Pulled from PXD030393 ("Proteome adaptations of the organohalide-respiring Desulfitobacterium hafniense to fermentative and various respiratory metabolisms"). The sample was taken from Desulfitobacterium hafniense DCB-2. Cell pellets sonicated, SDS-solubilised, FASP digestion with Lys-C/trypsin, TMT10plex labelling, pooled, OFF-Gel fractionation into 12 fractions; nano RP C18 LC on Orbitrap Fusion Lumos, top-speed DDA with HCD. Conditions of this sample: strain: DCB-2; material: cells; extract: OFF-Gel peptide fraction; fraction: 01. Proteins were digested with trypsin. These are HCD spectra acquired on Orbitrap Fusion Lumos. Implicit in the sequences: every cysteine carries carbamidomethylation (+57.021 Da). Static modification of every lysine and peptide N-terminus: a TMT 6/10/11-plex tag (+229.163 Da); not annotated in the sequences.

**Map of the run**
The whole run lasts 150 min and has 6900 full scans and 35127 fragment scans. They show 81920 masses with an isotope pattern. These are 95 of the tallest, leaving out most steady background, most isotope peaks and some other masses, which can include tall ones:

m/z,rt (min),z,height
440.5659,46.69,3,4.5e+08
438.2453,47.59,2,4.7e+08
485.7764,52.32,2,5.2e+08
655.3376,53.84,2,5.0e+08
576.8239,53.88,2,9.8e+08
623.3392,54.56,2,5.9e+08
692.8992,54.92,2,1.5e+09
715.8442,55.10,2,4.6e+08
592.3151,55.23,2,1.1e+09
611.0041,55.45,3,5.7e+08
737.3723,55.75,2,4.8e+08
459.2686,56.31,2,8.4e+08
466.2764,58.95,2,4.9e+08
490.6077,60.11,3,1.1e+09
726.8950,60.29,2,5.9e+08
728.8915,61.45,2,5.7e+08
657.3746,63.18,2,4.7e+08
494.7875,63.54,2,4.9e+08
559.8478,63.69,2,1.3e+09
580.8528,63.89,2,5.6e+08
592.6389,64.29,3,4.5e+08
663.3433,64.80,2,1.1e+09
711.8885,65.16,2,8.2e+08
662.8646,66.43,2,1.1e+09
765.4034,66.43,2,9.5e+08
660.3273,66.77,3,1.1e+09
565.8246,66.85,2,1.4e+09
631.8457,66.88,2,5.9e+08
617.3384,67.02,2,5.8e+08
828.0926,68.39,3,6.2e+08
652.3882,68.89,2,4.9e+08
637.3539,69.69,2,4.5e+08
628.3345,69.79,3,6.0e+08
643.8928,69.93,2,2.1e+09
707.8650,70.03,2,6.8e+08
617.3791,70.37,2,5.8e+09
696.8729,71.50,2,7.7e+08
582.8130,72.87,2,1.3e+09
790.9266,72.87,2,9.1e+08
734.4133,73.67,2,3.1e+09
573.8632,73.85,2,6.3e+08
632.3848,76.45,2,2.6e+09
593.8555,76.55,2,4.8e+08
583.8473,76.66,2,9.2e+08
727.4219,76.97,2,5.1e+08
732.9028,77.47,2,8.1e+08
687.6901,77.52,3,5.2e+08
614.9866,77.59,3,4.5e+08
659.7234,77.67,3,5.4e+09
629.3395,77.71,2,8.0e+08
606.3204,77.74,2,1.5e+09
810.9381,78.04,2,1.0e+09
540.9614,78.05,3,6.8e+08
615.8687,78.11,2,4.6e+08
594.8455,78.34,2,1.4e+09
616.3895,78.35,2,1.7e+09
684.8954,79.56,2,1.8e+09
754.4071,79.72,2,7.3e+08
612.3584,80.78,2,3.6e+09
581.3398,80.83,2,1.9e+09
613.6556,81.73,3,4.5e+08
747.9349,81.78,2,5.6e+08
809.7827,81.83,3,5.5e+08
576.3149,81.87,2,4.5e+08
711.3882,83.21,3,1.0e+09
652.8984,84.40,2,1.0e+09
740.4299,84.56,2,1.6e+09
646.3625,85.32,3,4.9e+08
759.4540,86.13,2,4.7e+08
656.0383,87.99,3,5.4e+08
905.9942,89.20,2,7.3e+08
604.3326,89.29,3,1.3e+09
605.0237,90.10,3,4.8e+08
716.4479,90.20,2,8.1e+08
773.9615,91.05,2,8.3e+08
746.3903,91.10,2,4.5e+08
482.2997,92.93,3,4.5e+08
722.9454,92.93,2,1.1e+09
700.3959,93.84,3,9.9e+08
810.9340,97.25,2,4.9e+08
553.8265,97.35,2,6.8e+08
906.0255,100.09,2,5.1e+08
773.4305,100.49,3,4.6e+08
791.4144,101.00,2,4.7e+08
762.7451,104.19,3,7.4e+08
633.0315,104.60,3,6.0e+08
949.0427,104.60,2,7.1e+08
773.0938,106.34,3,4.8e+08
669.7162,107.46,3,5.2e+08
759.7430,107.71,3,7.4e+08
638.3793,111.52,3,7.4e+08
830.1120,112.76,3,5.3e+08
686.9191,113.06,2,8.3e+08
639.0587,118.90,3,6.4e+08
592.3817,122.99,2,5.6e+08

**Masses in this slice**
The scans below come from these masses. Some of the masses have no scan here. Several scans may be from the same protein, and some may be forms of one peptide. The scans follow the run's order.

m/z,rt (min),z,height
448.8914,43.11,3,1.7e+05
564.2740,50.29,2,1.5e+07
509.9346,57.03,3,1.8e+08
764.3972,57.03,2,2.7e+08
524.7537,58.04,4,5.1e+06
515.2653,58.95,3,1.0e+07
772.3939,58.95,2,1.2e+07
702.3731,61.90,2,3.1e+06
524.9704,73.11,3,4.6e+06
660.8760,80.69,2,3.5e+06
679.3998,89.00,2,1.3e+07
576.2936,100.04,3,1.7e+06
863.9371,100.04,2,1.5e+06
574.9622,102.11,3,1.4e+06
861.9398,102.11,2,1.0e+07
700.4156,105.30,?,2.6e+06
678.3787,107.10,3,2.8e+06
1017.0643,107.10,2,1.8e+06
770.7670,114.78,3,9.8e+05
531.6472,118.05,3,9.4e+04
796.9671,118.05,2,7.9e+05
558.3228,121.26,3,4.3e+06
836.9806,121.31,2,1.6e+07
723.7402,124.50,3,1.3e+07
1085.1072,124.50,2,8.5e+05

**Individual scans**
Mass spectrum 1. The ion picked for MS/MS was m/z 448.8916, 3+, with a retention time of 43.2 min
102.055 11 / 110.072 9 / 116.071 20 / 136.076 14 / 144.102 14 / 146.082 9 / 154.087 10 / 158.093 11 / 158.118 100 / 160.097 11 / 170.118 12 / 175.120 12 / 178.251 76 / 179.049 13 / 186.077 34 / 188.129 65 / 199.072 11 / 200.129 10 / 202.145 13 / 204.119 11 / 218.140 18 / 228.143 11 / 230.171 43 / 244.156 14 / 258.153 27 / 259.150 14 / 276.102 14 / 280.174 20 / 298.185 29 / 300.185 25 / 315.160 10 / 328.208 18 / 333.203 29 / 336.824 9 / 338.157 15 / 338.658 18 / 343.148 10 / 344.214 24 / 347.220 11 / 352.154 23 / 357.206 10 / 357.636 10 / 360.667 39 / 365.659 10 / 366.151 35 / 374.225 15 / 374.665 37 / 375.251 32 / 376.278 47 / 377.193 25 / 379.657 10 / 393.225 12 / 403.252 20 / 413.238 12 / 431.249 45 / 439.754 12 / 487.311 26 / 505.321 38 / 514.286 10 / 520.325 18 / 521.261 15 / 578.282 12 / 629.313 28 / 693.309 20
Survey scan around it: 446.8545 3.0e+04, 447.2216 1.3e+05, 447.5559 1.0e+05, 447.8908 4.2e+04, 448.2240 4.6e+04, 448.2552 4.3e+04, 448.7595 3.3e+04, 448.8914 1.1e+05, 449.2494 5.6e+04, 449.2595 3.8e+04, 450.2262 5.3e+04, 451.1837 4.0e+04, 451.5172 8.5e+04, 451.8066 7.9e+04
ID: NSM(ox)DM(ox)EK
Match confidence: confident
Peak labels: 376.28: y1, 431.25: b2, 230.17: intact tag, 505.32: y2, 629.31: b4-CH4SO, 487.31: y2-H2O, 344.21: b1, 693.31: b4, 403.25: a2, 244.16: y2-H2O++, 413.24: b2-H2O, 578.28: b3, 102.06: E immonium, 514.29: b3-CH4SO

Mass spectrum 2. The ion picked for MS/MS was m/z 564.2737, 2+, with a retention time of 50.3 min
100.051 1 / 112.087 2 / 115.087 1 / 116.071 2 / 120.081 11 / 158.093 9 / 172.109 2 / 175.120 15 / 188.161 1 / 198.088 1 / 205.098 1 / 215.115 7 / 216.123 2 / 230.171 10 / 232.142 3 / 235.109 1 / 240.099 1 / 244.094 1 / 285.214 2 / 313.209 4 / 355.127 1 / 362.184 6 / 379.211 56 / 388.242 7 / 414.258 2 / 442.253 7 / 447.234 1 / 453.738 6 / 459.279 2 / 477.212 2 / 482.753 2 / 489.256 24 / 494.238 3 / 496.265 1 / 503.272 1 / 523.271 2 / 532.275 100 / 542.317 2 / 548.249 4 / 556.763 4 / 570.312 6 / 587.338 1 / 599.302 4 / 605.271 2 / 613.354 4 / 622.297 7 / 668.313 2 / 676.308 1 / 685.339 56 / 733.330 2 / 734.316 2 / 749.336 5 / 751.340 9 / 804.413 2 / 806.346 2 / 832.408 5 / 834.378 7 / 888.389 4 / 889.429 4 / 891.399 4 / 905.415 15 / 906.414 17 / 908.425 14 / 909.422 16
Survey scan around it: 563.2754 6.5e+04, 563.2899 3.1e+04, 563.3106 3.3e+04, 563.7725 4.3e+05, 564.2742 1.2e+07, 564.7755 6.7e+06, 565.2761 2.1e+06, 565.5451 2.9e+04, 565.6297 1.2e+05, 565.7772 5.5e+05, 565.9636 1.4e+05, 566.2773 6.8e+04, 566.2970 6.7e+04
ID: M(ox)EQDFGR
Match confidence: confident
Peak labels: 532.28: prec-CH4SO++, 685.34: b4-CH4SO, 379.21: y3, 175.12: y1, 120.08: F immonium, 230.17: intact tag, 158.09: y1-NH3, 751.34: y6, 215.12: y2-NH3, 442.25: b2-CH4SO, 622.30: y5, 570.31: b3-CH4SO, 362.18: y3-NH3, 749.34: b4, 832.41: b5-CH4SO, 889.43: b6-CH4SO, 232.14: y2, 494.24: y4, 734.32: y6-NH3, 112.09: R-NH3 immonium, 733.33: y6-H2O, 477.21: y4-NH3, 605.27: y5-NH3

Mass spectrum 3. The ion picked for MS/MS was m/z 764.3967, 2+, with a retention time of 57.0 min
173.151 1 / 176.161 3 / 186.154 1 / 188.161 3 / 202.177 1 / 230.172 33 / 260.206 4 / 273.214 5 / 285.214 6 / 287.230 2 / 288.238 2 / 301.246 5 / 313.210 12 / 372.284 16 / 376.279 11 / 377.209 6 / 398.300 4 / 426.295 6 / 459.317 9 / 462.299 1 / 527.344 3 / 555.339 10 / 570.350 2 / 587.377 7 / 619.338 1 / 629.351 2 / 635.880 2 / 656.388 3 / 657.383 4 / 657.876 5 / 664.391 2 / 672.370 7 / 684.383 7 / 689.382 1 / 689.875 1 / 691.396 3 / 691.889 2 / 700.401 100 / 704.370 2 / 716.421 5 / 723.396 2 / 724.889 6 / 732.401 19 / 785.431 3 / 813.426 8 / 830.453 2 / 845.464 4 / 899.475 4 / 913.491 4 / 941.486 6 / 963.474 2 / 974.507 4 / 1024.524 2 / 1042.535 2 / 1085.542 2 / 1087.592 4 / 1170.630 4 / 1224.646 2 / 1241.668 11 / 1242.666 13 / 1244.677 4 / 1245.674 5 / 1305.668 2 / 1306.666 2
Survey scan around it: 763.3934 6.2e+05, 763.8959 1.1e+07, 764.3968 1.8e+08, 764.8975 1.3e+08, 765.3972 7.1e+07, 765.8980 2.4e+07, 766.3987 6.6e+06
ID: M(ox)IEEEQM(ox)K
Match confidence: fairly confident
Peak labels: 230.17: intact tag, 376.28: y1, 377.21: b1, 619.34: b3, 462.30: a2

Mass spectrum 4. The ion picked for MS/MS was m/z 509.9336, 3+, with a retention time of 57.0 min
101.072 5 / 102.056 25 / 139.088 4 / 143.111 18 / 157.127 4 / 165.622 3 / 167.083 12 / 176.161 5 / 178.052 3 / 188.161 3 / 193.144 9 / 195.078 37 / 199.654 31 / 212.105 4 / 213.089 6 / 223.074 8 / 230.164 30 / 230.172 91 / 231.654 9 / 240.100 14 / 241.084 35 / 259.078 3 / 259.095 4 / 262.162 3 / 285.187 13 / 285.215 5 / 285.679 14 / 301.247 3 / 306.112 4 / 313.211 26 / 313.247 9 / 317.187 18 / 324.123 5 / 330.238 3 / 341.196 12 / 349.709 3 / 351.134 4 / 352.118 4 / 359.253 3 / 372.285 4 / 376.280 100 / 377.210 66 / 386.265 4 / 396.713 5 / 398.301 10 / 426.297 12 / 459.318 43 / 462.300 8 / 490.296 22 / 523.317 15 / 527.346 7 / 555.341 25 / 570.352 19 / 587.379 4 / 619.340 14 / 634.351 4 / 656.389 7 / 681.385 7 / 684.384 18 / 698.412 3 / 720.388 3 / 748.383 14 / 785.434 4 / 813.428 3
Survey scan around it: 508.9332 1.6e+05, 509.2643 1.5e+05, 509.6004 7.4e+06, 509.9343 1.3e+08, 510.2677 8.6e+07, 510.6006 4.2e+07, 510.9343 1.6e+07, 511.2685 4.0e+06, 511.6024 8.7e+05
Same neutral mass as scan 3, at another charge and at about the same time. The peaks in common include scan 3's b1, b3 and y1.
ID: M(ox)IEEEQM(ox)K
Match confidence: confident
Peak labels: 376.28: y1, 230.17: intact tag, 377.21: b1, 459.32: y2-CH4SO, 230.16: y2-CH4SO++, 102.06: E immonium, 555.34: b3-CH4SO, 490.30: b2, 684.38: b4-CH4SO, 523.32: y2, 619.34: b3, 748.38: b4, 426.30: b2-CH4SO, 462.30: a2, 101.07: Q immonium, 587.38: y3-CH4SO, 634.35: y3-NH3, 262.16: y2++, 813.43: b5-CH4SO, 720.39: a4, 359.25: y1-NH3

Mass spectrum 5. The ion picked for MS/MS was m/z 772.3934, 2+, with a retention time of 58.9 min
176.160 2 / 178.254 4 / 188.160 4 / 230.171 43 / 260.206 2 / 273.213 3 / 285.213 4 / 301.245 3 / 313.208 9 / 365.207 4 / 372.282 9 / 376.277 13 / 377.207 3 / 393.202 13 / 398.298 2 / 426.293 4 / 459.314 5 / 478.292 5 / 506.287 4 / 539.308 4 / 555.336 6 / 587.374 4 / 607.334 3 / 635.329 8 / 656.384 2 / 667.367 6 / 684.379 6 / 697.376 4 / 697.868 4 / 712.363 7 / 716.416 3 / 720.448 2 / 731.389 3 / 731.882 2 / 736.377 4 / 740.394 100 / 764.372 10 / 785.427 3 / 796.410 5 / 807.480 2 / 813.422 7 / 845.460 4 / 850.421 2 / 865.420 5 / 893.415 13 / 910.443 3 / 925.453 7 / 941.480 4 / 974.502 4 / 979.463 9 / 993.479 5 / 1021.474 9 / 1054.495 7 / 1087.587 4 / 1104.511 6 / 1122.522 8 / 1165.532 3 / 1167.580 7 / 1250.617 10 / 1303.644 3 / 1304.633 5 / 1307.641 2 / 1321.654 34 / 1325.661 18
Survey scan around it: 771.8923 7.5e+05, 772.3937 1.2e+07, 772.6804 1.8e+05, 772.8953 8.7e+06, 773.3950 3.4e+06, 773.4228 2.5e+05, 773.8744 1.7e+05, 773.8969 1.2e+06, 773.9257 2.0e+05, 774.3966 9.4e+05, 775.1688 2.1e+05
ID: M(ox)IEEEQM(diox)K
Match confidence: tentative
Peak labels: 740.39: prec-CH4SO++, 230.17: intact tag, 376.28: y1, 1167.58: y7, 1054.50: y6, 813.42: b5-CH4SO, 925.45: y5, 1104.51: b7-CH4SO, 555.34: b3-CH4SO, 667.37: y3, 684.38: b4-CH4SO, 796.41: y4, 539.31: y2, 426.29: b2-CH4SO, 941.48: b6-CH4SO, 377.21: b1

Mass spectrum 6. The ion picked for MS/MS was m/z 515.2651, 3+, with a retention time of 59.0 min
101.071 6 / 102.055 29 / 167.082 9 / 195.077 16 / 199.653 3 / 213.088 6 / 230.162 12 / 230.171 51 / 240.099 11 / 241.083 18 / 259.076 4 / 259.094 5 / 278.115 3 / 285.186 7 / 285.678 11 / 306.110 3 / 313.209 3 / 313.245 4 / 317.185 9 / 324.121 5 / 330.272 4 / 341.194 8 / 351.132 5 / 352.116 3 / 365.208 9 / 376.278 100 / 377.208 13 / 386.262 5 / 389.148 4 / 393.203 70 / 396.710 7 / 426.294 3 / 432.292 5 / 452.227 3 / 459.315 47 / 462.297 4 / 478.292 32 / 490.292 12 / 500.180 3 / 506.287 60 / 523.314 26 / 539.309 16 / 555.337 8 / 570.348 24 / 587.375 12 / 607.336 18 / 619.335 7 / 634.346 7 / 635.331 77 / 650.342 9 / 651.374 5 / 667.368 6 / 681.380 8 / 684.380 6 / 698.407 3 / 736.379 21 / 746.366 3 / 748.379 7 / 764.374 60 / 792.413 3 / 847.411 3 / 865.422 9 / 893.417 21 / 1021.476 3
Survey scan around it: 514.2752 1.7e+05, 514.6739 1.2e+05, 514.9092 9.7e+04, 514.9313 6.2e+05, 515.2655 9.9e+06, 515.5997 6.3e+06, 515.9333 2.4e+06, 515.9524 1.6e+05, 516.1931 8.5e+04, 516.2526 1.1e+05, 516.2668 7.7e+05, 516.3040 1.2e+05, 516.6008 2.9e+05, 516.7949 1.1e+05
Compared with scan 4, this peptide measures about 15.99 Da heavier. Shared peaks include that scan's y1 and y2. Moved by the same mass: that scan's b1 to 393.20, b2 to 506.29, b3 to 635.33, b4 to 764.37.
ID: M(diox)IEEEQM(ox)K
Match confidence: fairly confident
Peak labels: 376.28: y1, 635.33: b3, 393.20: b1, 506.29: b2, 764.37: b4, 230.17: intact tag, 459.32: y2-CH4SO, 478.29: a2, 102.06: E immonium, 523.31: y2, 893.42: b5, 736.38: a4, 607.34: a3, 241.08: int. EE-H2O, 587.38: y3-CH4SO, 865.42: a5, 365.21: a1, 634.35: y3-NH3, 101.07: Q immonium, 259.09: int. EE, 651.37: y3, 746.37: b4-H2O, 1021.48: b6

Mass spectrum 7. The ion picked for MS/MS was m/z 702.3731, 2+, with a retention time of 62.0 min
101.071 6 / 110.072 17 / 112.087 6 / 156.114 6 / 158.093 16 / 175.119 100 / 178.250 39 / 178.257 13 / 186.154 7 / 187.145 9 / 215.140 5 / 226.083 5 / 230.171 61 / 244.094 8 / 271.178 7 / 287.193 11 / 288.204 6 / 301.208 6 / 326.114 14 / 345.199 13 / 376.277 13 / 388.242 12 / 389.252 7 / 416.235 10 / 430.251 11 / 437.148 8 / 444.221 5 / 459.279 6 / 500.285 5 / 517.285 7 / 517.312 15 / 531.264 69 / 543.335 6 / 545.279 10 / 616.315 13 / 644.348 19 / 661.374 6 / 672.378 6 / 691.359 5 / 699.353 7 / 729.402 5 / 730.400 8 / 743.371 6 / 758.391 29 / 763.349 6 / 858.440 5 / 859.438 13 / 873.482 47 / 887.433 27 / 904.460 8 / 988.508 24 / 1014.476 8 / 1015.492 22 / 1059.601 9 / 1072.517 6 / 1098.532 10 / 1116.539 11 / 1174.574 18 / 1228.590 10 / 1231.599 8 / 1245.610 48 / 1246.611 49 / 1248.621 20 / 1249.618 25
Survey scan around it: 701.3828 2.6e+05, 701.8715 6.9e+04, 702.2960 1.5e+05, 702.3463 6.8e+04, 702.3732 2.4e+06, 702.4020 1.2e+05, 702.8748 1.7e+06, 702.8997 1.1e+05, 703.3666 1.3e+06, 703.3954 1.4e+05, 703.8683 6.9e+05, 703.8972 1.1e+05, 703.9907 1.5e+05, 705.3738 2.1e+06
ID: GEDLNEQTLR
Match confidence: confident
Peak labels: 175.12: y1, 531.26: b3, 230.17: intact tag, 873.48: y7, 758.39: b5, 887.43: b6, 988.51: y8, 1015.49: b7, 644.35: b4, 158.09: y1-NH3, 517.31: y4, 859.44: a6, 388.24: a2, 287.19: b1, 1116.54: b8, 416.24: b2, 1098.53: b8-H2O, 187.15: int. TL-CO, 730.40: a5, 244.09: int. NE, 271.18: y2-NH3, 389.25: y3, 112.09: R-NH3 immonium, 288.20: y2, 101.07: Q immonium, 743.37: y6-NH3, 215.14: int. TL, 500.29: y4-NH3, 226.08: int. NE-H2O

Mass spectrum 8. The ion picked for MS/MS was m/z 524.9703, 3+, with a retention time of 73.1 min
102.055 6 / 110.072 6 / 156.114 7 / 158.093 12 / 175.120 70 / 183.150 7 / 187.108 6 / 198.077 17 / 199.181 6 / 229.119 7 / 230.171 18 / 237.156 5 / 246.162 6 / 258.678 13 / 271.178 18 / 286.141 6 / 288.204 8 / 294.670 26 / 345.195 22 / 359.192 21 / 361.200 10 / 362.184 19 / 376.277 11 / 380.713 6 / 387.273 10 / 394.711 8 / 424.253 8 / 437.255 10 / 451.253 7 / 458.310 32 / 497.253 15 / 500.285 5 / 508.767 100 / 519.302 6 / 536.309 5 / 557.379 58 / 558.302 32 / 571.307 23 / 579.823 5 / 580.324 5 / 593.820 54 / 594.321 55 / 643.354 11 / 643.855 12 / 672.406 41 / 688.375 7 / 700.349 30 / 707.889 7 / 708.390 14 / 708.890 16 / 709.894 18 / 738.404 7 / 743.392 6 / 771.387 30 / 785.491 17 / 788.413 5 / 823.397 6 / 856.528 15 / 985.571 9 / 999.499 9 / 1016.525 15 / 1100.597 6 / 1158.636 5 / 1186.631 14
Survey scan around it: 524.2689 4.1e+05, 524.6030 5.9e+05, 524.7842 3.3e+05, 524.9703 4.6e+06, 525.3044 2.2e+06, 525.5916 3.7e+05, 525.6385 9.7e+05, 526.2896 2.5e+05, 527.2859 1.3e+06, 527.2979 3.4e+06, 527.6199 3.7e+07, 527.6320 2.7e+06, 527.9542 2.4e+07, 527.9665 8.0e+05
ID: SRDEALDVAVIR
Match confidence: confident
Peak labels: 508.77: b7++, 175.12: y1, 557.38: y5, 594.32: b9++ isotope, 593.82: b9++, 672.41: y6, 458.31: y4, 558.30: b8++, 771.39: b5-NH3, 700.35: b4-NH3, 294.67: b3++, 571.31: b3-NH3, 359.19: b4++, 230.17: intact tag, 271.18: y2-NH3, 785.49: y7, 856.53: y8, 1016.53: b7, 1186.63: b9, 158.09: y1-NH3, 643.86: b10++ isotope, 643.35: b10++, 387.27: y3, 999.50: b7-NH3, 985.57: y9, 288.20: y2, 394.71: b5++, 229.12: int. LD, 451.25: b6++, 102.06: E immonium, 1100.60: y10, 286.14: int. DVA, 1158.64: a9, 788.41: b5, 237.16: b2++

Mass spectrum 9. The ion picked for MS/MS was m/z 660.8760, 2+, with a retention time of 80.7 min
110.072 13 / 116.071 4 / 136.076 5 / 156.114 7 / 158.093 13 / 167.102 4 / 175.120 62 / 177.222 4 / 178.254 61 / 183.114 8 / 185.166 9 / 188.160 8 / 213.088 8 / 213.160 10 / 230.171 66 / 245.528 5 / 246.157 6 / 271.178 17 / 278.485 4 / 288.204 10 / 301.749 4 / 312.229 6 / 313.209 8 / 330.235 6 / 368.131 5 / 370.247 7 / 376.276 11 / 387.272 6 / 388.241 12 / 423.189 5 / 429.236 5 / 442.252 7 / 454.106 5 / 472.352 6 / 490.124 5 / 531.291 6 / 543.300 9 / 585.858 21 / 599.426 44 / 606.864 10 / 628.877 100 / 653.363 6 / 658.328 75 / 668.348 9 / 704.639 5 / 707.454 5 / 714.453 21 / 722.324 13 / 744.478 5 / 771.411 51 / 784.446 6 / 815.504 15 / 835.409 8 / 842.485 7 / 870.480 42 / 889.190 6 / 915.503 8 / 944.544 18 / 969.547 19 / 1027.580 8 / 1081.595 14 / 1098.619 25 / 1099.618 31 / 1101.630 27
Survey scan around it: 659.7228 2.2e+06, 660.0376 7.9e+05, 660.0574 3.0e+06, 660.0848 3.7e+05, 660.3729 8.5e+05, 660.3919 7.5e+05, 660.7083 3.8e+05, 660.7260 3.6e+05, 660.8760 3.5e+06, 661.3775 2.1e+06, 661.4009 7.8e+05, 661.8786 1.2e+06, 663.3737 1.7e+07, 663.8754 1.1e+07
ID: M(ox)ETDLVVLR
Match confidence: confident
Peak labels: 628.88: prec-CH4SO++, 658.33: b4-CH4SO, 230.17: intact tag, 175.12: y1, 771.41: b5-CH4SO, 599.43: y5, 870.48: b6-CH4SO, 714.45: y6, 969.55: b7-CH4SO, 944.54: y8, 271.18: y2-NH3, 815.50: y7, 722.32: b4, 158.09: y1-NH3, 288.20: y2, 543.30: b3-CH4SO, 835.41: b5, 442.25: b2-CH4SO, 370.25: y3-NH3, 312.23: int. LVV, 387.27: y3, 429.24: int. TDLV

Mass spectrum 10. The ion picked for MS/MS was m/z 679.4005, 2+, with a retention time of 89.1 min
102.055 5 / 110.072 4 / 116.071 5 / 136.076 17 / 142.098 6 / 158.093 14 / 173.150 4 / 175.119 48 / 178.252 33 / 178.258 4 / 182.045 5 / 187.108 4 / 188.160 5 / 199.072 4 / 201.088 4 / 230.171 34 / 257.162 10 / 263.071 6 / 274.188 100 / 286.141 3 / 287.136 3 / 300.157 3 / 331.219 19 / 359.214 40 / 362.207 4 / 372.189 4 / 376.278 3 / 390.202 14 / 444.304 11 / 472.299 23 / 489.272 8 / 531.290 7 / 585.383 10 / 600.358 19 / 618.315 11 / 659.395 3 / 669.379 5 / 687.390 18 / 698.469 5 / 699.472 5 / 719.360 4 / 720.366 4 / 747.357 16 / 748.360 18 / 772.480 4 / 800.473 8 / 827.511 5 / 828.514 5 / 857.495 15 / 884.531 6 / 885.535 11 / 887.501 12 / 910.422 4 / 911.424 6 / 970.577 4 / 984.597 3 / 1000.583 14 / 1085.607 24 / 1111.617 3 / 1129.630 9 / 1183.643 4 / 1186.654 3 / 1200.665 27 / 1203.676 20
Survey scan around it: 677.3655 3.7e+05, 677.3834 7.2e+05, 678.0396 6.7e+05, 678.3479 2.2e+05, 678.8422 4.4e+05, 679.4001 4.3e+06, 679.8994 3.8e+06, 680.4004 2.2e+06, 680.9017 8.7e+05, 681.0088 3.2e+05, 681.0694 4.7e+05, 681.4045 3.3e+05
ID: EILLEGVAER
Match confidence: confident
Peak labels: 175.12: y1, 359.21: b1, 230.17: intact tag, 472.30: b2, 331.22: a1, 158.09: y1-NH3, 444.30: a2, 585.38: b3, 531.29: y5, 884.53: b6, 828.51: b5 isotope, 102.06: E immonium, 827.51: b5, 698.47: b4, 287.14: y2-NH3, 300.16: int. LEG, 286.14: int. EGV
Probably mixed in: ELQSLGLDVR/2 at m/z 679.90, with 274.19: y2, 600.36: b3, 687.39: b4, 800.47: b5, 857.50: b6, 887.50: y8, 970.58: b7, 1000.58: y9, 1085.61: b8

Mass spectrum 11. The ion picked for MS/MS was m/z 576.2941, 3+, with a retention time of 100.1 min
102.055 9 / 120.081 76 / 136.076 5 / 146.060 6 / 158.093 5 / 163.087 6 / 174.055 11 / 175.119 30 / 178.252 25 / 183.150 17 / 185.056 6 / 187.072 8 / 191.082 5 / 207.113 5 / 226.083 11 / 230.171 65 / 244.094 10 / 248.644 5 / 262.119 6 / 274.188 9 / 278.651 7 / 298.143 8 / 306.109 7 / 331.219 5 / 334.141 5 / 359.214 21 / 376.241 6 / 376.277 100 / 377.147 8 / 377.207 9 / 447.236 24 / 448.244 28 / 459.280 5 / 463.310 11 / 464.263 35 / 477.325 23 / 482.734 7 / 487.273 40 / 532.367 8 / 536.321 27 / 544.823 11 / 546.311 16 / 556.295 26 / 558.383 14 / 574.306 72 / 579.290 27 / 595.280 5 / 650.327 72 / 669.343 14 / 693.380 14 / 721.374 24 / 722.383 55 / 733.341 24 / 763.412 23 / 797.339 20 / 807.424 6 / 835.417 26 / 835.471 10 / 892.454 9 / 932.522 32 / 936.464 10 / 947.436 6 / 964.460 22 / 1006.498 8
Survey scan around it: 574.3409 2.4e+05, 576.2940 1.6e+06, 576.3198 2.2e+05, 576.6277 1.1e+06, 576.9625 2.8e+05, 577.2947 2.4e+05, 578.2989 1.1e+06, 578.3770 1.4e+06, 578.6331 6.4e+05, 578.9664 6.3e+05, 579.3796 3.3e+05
ID: EQSFNELADW(kyn)VR
Match confidence: fairly confident
Peak labels: 120.08: F immonium, 650.33: y5, 574.31: b3, 230.17: intact tag, 487.27: b2, 464.26: y3, 175.12: y1, 579.29: y4, 835.42: b5, 556.30: b3-H2O, 447.24: y3-NH3, 721.37: b4, 763.41: y6, 964.46: b6, 359.21: b1, 546.31: a3, 693.38: a4, 226.08: int. NE-H2O, 936.46: a6, 244.09: int. NE, 892.45: y7, 102.06: E immonium, 274.19: y2, 1006.50: y8, 377.15: int. ADW(kyn), 187.07: int. AD, 306.11: int. DW(kyn), 807.42: a5, 947.44: b6-NH3, 262.12: int. FN, 158.09: y1-NH3, 459.28: a2, 331.22: a1

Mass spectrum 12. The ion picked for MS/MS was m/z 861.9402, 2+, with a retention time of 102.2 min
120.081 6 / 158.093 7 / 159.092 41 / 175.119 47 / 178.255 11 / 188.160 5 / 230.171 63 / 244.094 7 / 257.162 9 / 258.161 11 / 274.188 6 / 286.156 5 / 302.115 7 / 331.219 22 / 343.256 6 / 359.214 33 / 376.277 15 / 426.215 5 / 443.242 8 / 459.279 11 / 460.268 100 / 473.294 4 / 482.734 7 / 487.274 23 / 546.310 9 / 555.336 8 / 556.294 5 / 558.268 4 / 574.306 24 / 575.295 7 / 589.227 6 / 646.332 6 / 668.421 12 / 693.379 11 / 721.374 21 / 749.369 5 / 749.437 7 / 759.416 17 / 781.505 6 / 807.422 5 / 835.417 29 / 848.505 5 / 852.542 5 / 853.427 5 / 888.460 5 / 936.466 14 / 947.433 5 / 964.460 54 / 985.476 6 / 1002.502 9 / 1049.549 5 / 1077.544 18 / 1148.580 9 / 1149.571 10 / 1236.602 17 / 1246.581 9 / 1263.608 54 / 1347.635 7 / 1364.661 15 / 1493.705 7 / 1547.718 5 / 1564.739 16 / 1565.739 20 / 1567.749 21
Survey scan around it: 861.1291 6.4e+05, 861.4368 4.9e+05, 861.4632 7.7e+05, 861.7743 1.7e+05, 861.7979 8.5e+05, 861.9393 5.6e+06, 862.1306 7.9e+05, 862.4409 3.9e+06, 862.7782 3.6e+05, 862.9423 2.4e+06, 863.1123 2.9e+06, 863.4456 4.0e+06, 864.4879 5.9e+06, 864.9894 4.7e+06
Relative to scan 11, this peptide measures about 3.99 Da lighter. Recurring here: that scan's b1, b2, b3, b4, b5, b6, y1 and y2. Shifted by that mass: that scan's y3 to 460.27, y4 to 575.30, y5 to 646.33, y6 to 759.42, y7 to 888.46.
ID: EQSFNELADWVR
Match confidence: confident
Peak labels: 460.27: y3, 230.17: intact tag, 1263.61: b9, 964.46: b6, 175.12: y1, 159.09: W immonium, 359.21: b1, 835.42: b5, 574.31: b3, 487.27: b2, 331.22: a1, 721.37: b4, 1077.54: b7, 1236.60: y10, 759.42: y6, 1364.66: y11, 936.47: a6, 693.38: a4, 258.16: int. WV-CO, 459.28: a2, 1149.57: y9, 1246.58: b9-NH3, 1148.58: b8, 1002.50: y8, 546.31: a3, 257.16: y2-NH3, 443.24: y3-NH3, 302.12: int. DW, 244.09: int. NE, 158.09: y1-NH3, 1347.64: y11-NH3, 575.30: y4, 274.19: y2, 646.33: y5, 985.48: y8-NH3, 120.08: F immonium, 286.16: int. WV, 947.43: b6-NH3, 853.43: prec-NH3++, 888.46: y7, 556.29: b3-H2O, 1049.55: a7, 807.42: a5, 558.27: y4-NH3

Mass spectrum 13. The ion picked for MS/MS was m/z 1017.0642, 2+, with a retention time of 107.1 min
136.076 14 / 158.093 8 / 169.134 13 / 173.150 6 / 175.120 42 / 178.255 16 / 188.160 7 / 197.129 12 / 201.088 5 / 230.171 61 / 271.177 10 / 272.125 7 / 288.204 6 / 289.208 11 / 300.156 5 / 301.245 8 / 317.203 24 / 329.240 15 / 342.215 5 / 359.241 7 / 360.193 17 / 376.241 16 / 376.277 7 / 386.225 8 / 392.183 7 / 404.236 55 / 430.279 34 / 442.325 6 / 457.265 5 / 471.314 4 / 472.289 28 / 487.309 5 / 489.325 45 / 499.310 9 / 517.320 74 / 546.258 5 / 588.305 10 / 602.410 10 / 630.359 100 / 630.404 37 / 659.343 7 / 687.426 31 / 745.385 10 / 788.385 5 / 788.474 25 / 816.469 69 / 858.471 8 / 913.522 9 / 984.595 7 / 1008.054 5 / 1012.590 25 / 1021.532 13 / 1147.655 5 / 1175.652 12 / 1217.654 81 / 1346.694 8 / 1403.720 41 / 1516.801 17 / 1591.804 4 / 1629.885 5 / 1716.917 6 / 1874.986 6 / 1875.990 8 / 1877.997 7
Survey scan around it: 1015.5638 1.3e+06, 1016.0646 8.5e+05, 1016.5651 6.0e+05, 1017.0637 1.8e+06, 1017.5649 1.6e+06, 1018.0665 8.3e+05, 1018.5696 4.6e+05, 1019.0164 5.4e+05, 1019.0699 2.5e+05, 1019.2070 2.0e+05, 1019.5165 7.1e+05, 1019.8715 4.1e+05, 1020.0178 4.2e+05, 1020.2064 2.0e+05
ID: SSLIGEPVYIDAEAALR
Match confidence: confident
Peak labels: 630.36: y6, 1217.65: y11, 517.32: b3, 816.47: b6, 230.17: intact tag, 404.24: b2, 489.33: a3, 175.12: y1, 1403.72: y13, 630.40: b4, 430.28: y4, 687.43: b5, 1012.59: b8, 788.47: a6, 317.20: b1, 1516.80: y14, 360.19: int. PVY, 376.24: a2, 136.08: Y immonium, 169.13: int. PV-CO, 1021.53: y9, 197.13: int. PV, 1175.65: b9, 289.21: a1, 602.41: a4, 271.18: y2-NH3, 745.39: y7, 588.31: int. PVYID, 913.52: b7, 499.31: b3-H2O, 386.23: b2-H2O, 158.09: y1-NH3, 1346.69: y12, 858.47: y8, 392.18: int. YID, 359.24: y3, 659.34: int. PVYIDA, 272.13: int. AEA, 984.60: a8, 288.20: y2, 1716.92: y16, 1629.89: y15, 201.09: int. AE, 342.22: y3-NH3, 1008.05: prec-H2O++, 300.16: int. IGE, 1147.66: a9

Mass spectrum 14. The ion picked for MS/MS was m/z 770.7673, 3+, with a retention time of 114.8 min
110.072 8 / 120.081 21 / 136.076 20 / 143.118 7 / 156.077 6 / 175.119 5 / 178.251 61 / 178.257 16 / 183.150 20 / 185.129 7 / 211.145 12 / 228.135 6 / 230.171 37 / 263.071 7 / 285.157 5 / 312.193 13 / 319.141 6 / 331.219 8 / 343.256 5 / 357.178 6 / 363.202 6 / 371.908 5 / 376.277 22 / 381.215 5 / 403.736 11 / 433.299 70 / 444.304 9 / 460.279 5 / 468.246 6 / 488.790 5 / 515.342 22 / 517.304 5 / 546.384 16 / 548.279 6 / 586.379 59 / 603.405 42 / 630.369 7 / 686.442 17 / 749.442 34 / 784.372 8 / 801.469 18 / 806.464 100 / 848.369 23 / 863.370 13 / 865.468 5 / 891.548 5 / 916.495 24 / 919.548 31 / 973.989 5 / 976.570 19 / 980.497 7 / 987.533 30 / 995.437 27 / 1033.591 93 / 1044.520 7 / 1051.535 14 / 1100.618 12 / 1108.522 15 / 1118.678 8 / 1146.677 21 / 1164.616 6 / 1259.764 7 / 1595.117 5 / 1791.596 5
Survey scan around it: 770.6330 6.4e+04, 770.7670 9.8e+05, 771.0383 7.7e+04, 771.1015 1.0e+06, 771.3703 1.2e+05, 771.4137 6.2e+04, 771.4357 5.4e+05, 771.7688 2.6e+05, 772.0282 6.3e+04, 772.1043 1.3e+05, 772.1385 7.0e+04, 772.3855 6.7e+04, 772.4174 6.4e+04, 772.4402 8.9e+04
ID: TLAAYGLGGILADDM(ox)GLGK
Match confidence: confident
Peak labels: 806.46: b6, 1033.59: b9, 433.30: y2, 586.38: b4, 603.41: y4, 230.17: intact tag, 749.44: b5, 919.55: b7, 987.53: y8-CH4SO, 916.50: y7-CH4SO, 515.34: b3, 376.28: y1, 1146.68: b10, 136.08: Y immonium, 976.57: b8, 801.47: y6-CH4SO, 686.44: y5-CH4SO, 546.38: y3, 1051.54: y8, 1100.62: y9-CH4SO, 444.30: b2, 1118.68: a10, 331.22: b1, 185.13: int. LA, 1259.76: b11, 263.07: int. DM(ox), 980.50: y7, 228.14: int. GLG, 1164.62: y9, 865.47: y6, 285.16: int. GLGG, 891.55: a7

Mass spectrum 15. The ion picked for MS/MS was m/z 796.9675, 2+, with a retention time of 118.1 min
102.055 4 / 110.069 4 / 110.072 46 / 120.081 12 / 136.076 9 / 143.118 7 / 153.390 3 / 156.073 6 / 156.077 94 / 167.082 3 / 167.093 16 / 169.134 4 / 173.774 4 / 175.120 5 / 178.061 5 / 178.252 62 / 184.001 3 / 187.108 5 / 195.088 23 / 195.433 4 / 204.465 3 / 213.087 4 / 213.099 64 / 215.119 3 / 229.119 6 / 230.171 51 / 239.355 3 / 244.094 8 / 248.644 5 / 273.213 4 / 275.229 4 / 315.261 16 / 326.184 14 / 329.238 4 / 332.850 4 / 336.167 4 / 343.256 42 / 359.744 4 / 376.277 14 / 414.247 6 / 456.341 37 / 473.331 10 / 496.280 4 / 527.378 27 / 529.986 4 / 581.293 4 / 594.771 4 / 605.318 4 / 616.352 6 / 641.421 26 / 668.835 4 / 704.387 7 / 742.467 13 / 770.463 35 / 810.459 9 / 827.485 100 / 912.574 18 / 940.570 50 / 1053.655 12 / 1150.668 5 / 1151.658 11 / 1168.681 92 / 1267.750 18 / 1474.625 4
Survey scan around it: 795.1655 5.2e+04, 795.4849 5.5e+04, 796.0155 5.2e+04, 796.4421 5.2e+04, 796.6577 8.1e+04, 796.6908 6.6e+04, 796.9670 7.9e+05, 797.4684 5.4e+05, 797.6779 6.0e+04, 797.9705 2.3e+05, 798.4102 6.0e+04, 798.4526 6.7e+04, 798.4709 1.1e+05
ID: ILANEGILDVLGH
Match confidence: confident
Peak labels: 827.49: b6, 156.08: y1, 1168.68: b9, 213.10: y2, 230.17: intact tag, 940.57: b7, 110.07: H immonium, 343.26: b1, 456.34: b2, 770.46: b5, 527.38: b3, 641.42: b4, 195.09: y2-H2O, 912.57: a7, 1267.75: b10, 315.26: a1, 326.18: y3, 742.47: a5, 1053.66: b8, 1151.66: b9-NH3, 810.46: b6-NH3, 244.09: int. NE, 229.12: int. LD, 1150.67: b9-H2O, 102.06: E immonium

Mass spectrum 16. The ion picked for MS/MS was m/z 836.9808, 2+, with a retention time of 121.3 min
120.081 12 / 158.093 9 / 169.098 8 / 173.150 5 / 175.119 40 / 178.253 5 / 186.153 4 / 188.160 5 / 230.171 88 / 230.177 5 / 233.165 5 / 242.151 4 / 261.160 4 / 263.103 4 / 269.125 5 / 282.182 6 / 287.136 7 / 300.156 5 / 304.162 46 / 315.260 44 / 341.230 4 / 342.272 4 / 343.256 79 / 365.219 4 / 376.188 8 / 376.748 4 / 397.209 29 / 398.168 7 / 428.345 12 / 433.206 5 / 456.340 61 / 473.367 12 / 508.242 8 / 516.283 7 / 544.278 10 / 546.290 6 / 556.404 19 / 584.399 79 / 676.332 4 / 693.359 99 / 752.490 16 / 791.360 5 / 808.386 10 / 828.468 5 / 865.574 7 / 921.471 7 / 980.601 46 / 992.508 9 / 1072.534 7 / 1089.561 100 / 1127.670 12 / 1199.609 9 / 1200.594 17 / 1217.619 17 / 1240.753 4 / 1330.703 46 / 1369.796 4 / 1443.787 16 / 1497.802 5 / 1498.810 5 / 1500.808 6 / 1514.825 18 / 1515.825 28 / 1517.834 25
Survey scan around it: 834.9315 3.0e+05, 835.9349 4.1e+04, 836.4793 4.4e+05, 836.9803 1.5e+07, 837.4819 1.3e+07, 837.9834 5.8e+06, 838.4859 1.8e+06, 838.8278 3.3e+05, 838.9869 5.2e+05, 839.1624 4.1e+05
ID: LLQPALDFLEER
Match confidence: confident
Peak labels: 1089.56: y9, 693.36: y5, 230.17: intact tag, 584.40: b3, 343.26: b1, 456.34: b2, 1330.70: y11, 980.60: b7, 304.16: y2, 315.26: a1, 175.12: y1, 397.21: int. PALD, 556.40: a3, 1217.62: y10, 1200.59: y10-NH3, 752.49: b5, 120.08: F immonium, 428.35: a2, 1127.67: b8, 544.28: int. PALDF, 808.39: y6, 992.51: y8, 158.09: y1-NH3, 1199.61: y10-H2O, 169.10: int. PA, 376.19: int. LDF, 287.14: y2-NH3, 1072.53: y9-NH3, 921.47: y7, 865.57: b6, 546.29: y4, 282.18: int. PAL, 233.17: int. FL-CO, 433.21: y3, 300.16: int. ALD, 828.47: prec-NH3++, 791.36: y6-NH3, 242.15: int. LQ, 261.16: int. FL, 676.33: y5-NH3, 1369.80: b10, 1240.75: b9, 263.10: int. DF

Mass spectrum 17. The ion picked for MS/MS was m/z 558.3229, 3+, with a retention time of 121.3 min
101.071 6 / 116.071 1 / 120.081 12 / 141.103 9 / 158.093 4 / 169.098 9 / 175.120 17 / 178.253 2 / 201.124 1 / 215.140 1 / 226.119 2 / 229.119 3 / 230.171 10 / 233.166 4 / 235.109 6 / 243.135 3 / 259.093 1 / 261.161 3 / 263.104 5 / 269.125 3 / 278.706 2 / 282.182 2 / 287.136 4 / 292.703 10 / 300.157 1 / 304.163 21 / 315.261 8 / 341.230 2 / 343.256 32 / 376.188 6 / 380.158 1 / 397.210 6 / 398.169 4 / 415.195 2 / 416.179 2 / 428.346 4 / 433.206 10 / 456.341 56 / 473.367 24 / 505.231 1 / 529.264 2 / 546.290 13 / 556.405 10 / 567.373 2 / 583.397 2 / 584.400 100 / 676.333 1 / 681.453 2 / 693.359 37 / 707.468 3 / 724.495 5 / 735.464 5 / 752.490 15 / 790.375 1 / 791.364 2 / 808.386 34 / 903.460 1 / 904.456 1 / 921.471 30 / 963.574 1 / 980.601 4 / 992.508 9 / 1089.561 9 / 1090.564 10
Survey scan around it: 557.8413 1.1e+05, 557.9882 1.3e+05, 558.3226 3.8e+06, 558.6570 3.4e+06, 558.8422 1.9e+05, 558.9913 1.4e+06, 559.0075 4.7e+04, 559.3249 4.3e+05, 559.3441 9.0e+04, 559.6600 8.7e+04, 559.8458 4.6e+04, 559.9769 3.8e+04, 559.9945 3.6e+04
The same neutral mass as scan 16, at another charge and at about the same time. Shared peaks include that scan's y2, y3, y4, y5, y6, y7, y8 and y9.
ID: LLQPALDFLEER
Match confidence: confident
Peak labels: 584.40: b3, 456.34: b2, 693.36: y5, 808.39: y6, 343.26: b1, 921.47: y7, 304.16: y2, 175.12: y1, 752.49: b5, 546.29: y4, 120.08: F immonium, 230.17: intact tag, 433.21: y3, 1090.56: y9 isotope, 556.41: a3, 1089.56: y9, 169.10: int. PA, 992.51: y8, 141.10: int. PA-CO, 315.26: a1, 235.11: int. DF-CO, 101.07: Q immonium, 376.19: int. LDF, 397.21: int. PALD, 263.10: int. DF, 735.46: b5-NH3, 724.50: a5, 158.09: y1-NH3, 980.60: b7, 428.35: a2, 287.14: y2-NH3, 233.17: int. FL-CO, 243.14: int. LE, 229.12: int. LD, 261.16: int. FL, 416.18: y3-NH3, 681.45: b4, 567.37: b3-NH3, 791.36: y6-NH3, 226.12: int. QP, 529.26: y4-NH3, 282.18: int. PAL, 415.20: y3-H2O, 790.38: y6-H2O, 676.33: y5-NH3, 963.57: b7-NH3, 505.23: int. DFLE, 904.46: y7-H2O isotope, 259.09: int. EE, 215.14: int. LE-CO, 903.46: y7-H2O, 300.16: int. ALD, 201.12: int. LD-CO

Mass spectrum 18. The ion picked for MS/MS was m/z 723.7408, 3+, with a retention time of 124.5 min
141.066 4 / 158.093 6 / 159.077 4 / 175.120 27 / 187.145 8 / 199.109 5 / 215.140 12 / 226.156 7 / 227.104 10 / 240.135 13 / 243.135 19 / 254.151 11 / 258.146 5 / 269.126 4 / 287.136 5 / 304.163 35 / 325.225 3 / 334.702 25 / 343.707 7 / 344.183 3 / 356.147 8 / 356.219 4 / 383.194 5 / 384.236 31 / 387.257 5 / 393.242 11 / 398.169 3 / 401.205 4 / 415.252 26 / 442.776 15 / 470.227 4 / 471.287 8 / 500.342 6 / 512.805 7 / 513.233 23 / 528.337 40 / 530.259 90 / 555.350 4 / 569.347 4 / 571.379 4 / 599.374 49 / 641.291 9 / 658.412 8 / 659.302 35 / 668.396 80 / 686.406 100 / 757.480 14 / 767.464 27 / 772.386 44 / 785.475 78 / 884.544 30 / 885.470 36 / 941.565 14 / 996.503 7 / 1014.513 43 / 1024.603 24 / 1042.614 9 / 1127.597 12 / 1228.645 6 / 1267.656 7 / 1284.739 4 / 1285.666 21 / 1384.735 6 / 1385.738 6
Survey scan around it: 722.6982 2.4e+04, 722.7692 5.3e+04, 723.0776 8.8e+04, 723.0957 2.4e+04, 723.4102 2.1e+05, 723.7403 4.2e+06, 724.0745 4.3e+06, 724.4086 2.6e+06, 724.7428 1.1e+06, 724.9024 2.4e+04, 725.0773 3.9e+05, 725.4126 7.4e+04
ID: GGALASVVGTLELLEPEER
Match confidence: confident
Peak labels: 686.41: b6, 530.26: y4, 668.40: b6-H2O, 785.48: b7, 599.37: b5, 772.39: y6, 1014.51: y8, 528.34: b4, 885.47: y7, 304.16: y2, 659.30: y5, 884.54: b8, 767.46: b7-H2O, 175.12: y1, 415.25: b3, 1024.60: b10-H2O, 513.23: y4-NH3, 1285.67: y11, 243.14: int. LE, 941.57: b9, 757.48: a7, 240.14: int. ASV-H2O, 215.14: int. TL, 1127.60: y9, 227.10: int. EP, 1042.61: b10, 641.29: y5-H2O, 356.15: int. EPE, 658.41: a6, 187.15: int. TL-CO, 996.50: y8-H2O, 1267.66: y11-H2O, 1228.65: y10, 500.34: a4, 1385.74: y12 isotope, 1384.74: y12, 158.09: y1-NH3, 199.11: int. EP-CO, 287.14: y2-NH3, 387.26: a3, 258.15: int. ASV, 356.22: int. LEL, 141.07: int. AS-H2O, 159.08: int. AS, 401.21: int. GTLE, 1284.74: b12, 571.38: a5, 344.18: int. TLE

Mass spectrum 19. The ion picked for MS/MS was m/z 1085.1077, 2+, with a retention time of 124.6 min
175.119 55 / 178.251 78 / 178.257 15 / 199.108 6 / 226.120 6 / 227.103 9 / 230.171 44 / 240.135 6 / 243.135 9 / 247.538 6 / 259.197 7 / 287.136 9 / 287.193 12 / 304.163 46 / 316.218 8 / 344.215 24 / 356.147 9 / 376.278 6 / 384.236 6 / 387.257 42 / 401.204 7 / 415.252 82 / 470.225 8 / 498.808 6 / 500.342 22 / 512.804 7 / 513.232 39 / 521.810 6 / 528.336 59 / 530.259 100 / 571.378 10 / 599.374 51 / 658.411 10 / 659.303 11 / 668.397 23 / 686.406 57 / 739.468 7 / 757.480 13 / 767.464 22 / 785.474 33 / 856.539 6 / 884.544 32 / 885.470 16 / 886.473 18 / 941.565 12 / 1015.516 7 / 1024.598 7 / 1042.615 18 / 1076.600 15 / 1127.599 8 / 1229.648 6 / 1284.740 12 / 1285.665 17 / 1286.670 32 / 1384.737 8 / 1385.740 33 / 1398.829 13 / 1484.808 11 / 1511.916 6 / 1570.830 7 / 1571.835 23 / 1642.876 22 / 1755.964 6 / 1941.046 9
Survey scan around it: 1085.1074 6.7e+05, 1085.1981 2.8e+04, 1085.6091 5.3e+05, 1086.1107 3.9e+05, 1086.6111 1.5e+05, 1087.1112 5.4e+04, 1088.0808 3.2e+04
The same neutral mass as scan 18, in a different charge state and at about the same time. The peaks in common include scan 18's y1, y2, y4, y5, y7, y9, y11 and y12.
ID: GGALASVVGTLELLEPEER
Match confidence: confident
Peak labels: 530.26: y4, 415.25: b3, 528.34: b4, 686.41: b6, 175.12: y1, 599.37: b5, 304.16: y2, 230.17: intact tag, 387.26: a3, 513.23: y4-NH3, 785.47: b7, 884.54: b8, 344.22: b2, 668.40: b6-H2O, 500.34: a4, 767.46: b7-H2O, 1042.62: b10, 1285.67: y11, 885.47: y7, 1076.60: prec-NH3++, 757.48: a7, 1284.74: b12, 941.57: b9, 287.19: b1, 659.30: y5, 658.41: a6, 571.38: a5, 356.15: int. EPE, 227.10: int. EP, 243.14: int. LE, 287.14: y2-NH3, 316.22: a2, 1127.60: y9, 1384.74: y12, 1570.83: y14, 259.20: a1, 401.20: int. GTLE, 1024.60: b10-H2O, 199.11: int. EP-CO

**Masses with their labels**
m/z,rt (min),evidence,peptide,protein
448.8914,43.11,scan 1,NSM(ox)DM(ox)EK,cobQ
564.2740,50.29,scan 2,M(ox)EQDFGR,Uncharacterized protein (B8FP11)
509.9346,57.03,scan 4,M(ox)IEEEQM(ox)K,rplS
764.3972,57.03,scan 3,M(ox)IEEEQM(ox)K,rplS
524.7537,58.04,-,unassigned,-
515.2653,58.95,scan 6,M(diox)IEEEQM(ox)K,rplS
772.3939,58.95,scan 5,M(ox)IEEEQM(diox)K (only a guess),"rplS, if the peptide is right"
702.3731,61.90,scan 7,GEDLNEQTLR,Non-specific serine/threonine protein kinase (B8FUB3)
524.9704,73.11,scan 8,SRDEALDVAVIR,cobQ
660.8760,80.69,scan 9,M(ox)ETDLVVLR,Uncharacterized protein (B8FP11)
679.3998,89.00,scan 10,EILLEGVAER,Class II aldolase/adducin family protein (B8FPK6)
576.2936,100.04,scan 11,EQSFNELADW(kyn)VR,cobQ
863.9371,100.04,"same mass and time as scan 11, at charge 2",EQSFNELADW(kyn)VR,cobQ
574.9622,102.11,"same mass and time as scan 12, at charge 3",EQSFNELADWVR,cobQ
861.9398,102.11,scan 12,EQSFNELADWVR,cobQ
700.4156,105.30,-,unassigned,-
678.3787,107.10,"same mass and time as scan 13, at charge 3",SSLIGEPVYIDAEAALR,Class II aldolase/adducin family protein (B8FPK6)
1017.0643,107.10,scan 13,SSLIGEPVYIDAEAALR,Class II aldolase/adducin family protein (B8FPK6)
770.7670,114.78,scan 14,TLAAYGLGGILADDM(ox)GLGK,Non-specific serine/threonine protein kinase (B8FUB3)
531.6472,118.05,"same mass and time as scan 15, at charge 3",ILANEGILDVLGH,Class II aldolase/adducin family protein (B8FPK6)
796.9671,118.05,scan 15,ILANEGILDVLGH,Class II aldolase/adducin family protein (B8FPK6)
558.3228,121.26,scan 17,LLQPALDFLEER,cobQ
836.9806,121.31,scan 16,LLQPALDFLEER,cobQ
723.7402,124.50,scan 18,GGALASVVGTLELLEPEER,cobQ
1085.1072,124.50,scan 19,GGALASVVGTLELLEPEER,cobQ

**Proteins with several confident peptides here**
- Scans 1, 8, 11, 12, 16, 17, 18 and 19: 5 peptides of Cobyric acid synthase (cobQ, B8G242). These scans cover residues 175-193, 210-221, 259-270 and 486-504 of its 514 residues.
- Scans 2 and 9: 2 peptides of Uncharacterized protein (Dhaf_1484, B8FP11). These scans cover residues 59-67 and 73-79 of its 139 residues.
- Scans 7 and 14: 2 peptides of Non-specific serine/threonine protein kinase (Dhaf_2499, B8FUB3). These scans cover residues 561-570 and 635-653 of its 1082 residues.
- Scans 10, 13 and 15: 3 peptides of Class II aldolase/adducin family protein (Dhaf_3420, B8FPK6). These scans cover residues 31-43, 206-222 and 226-235 of its 253 residues.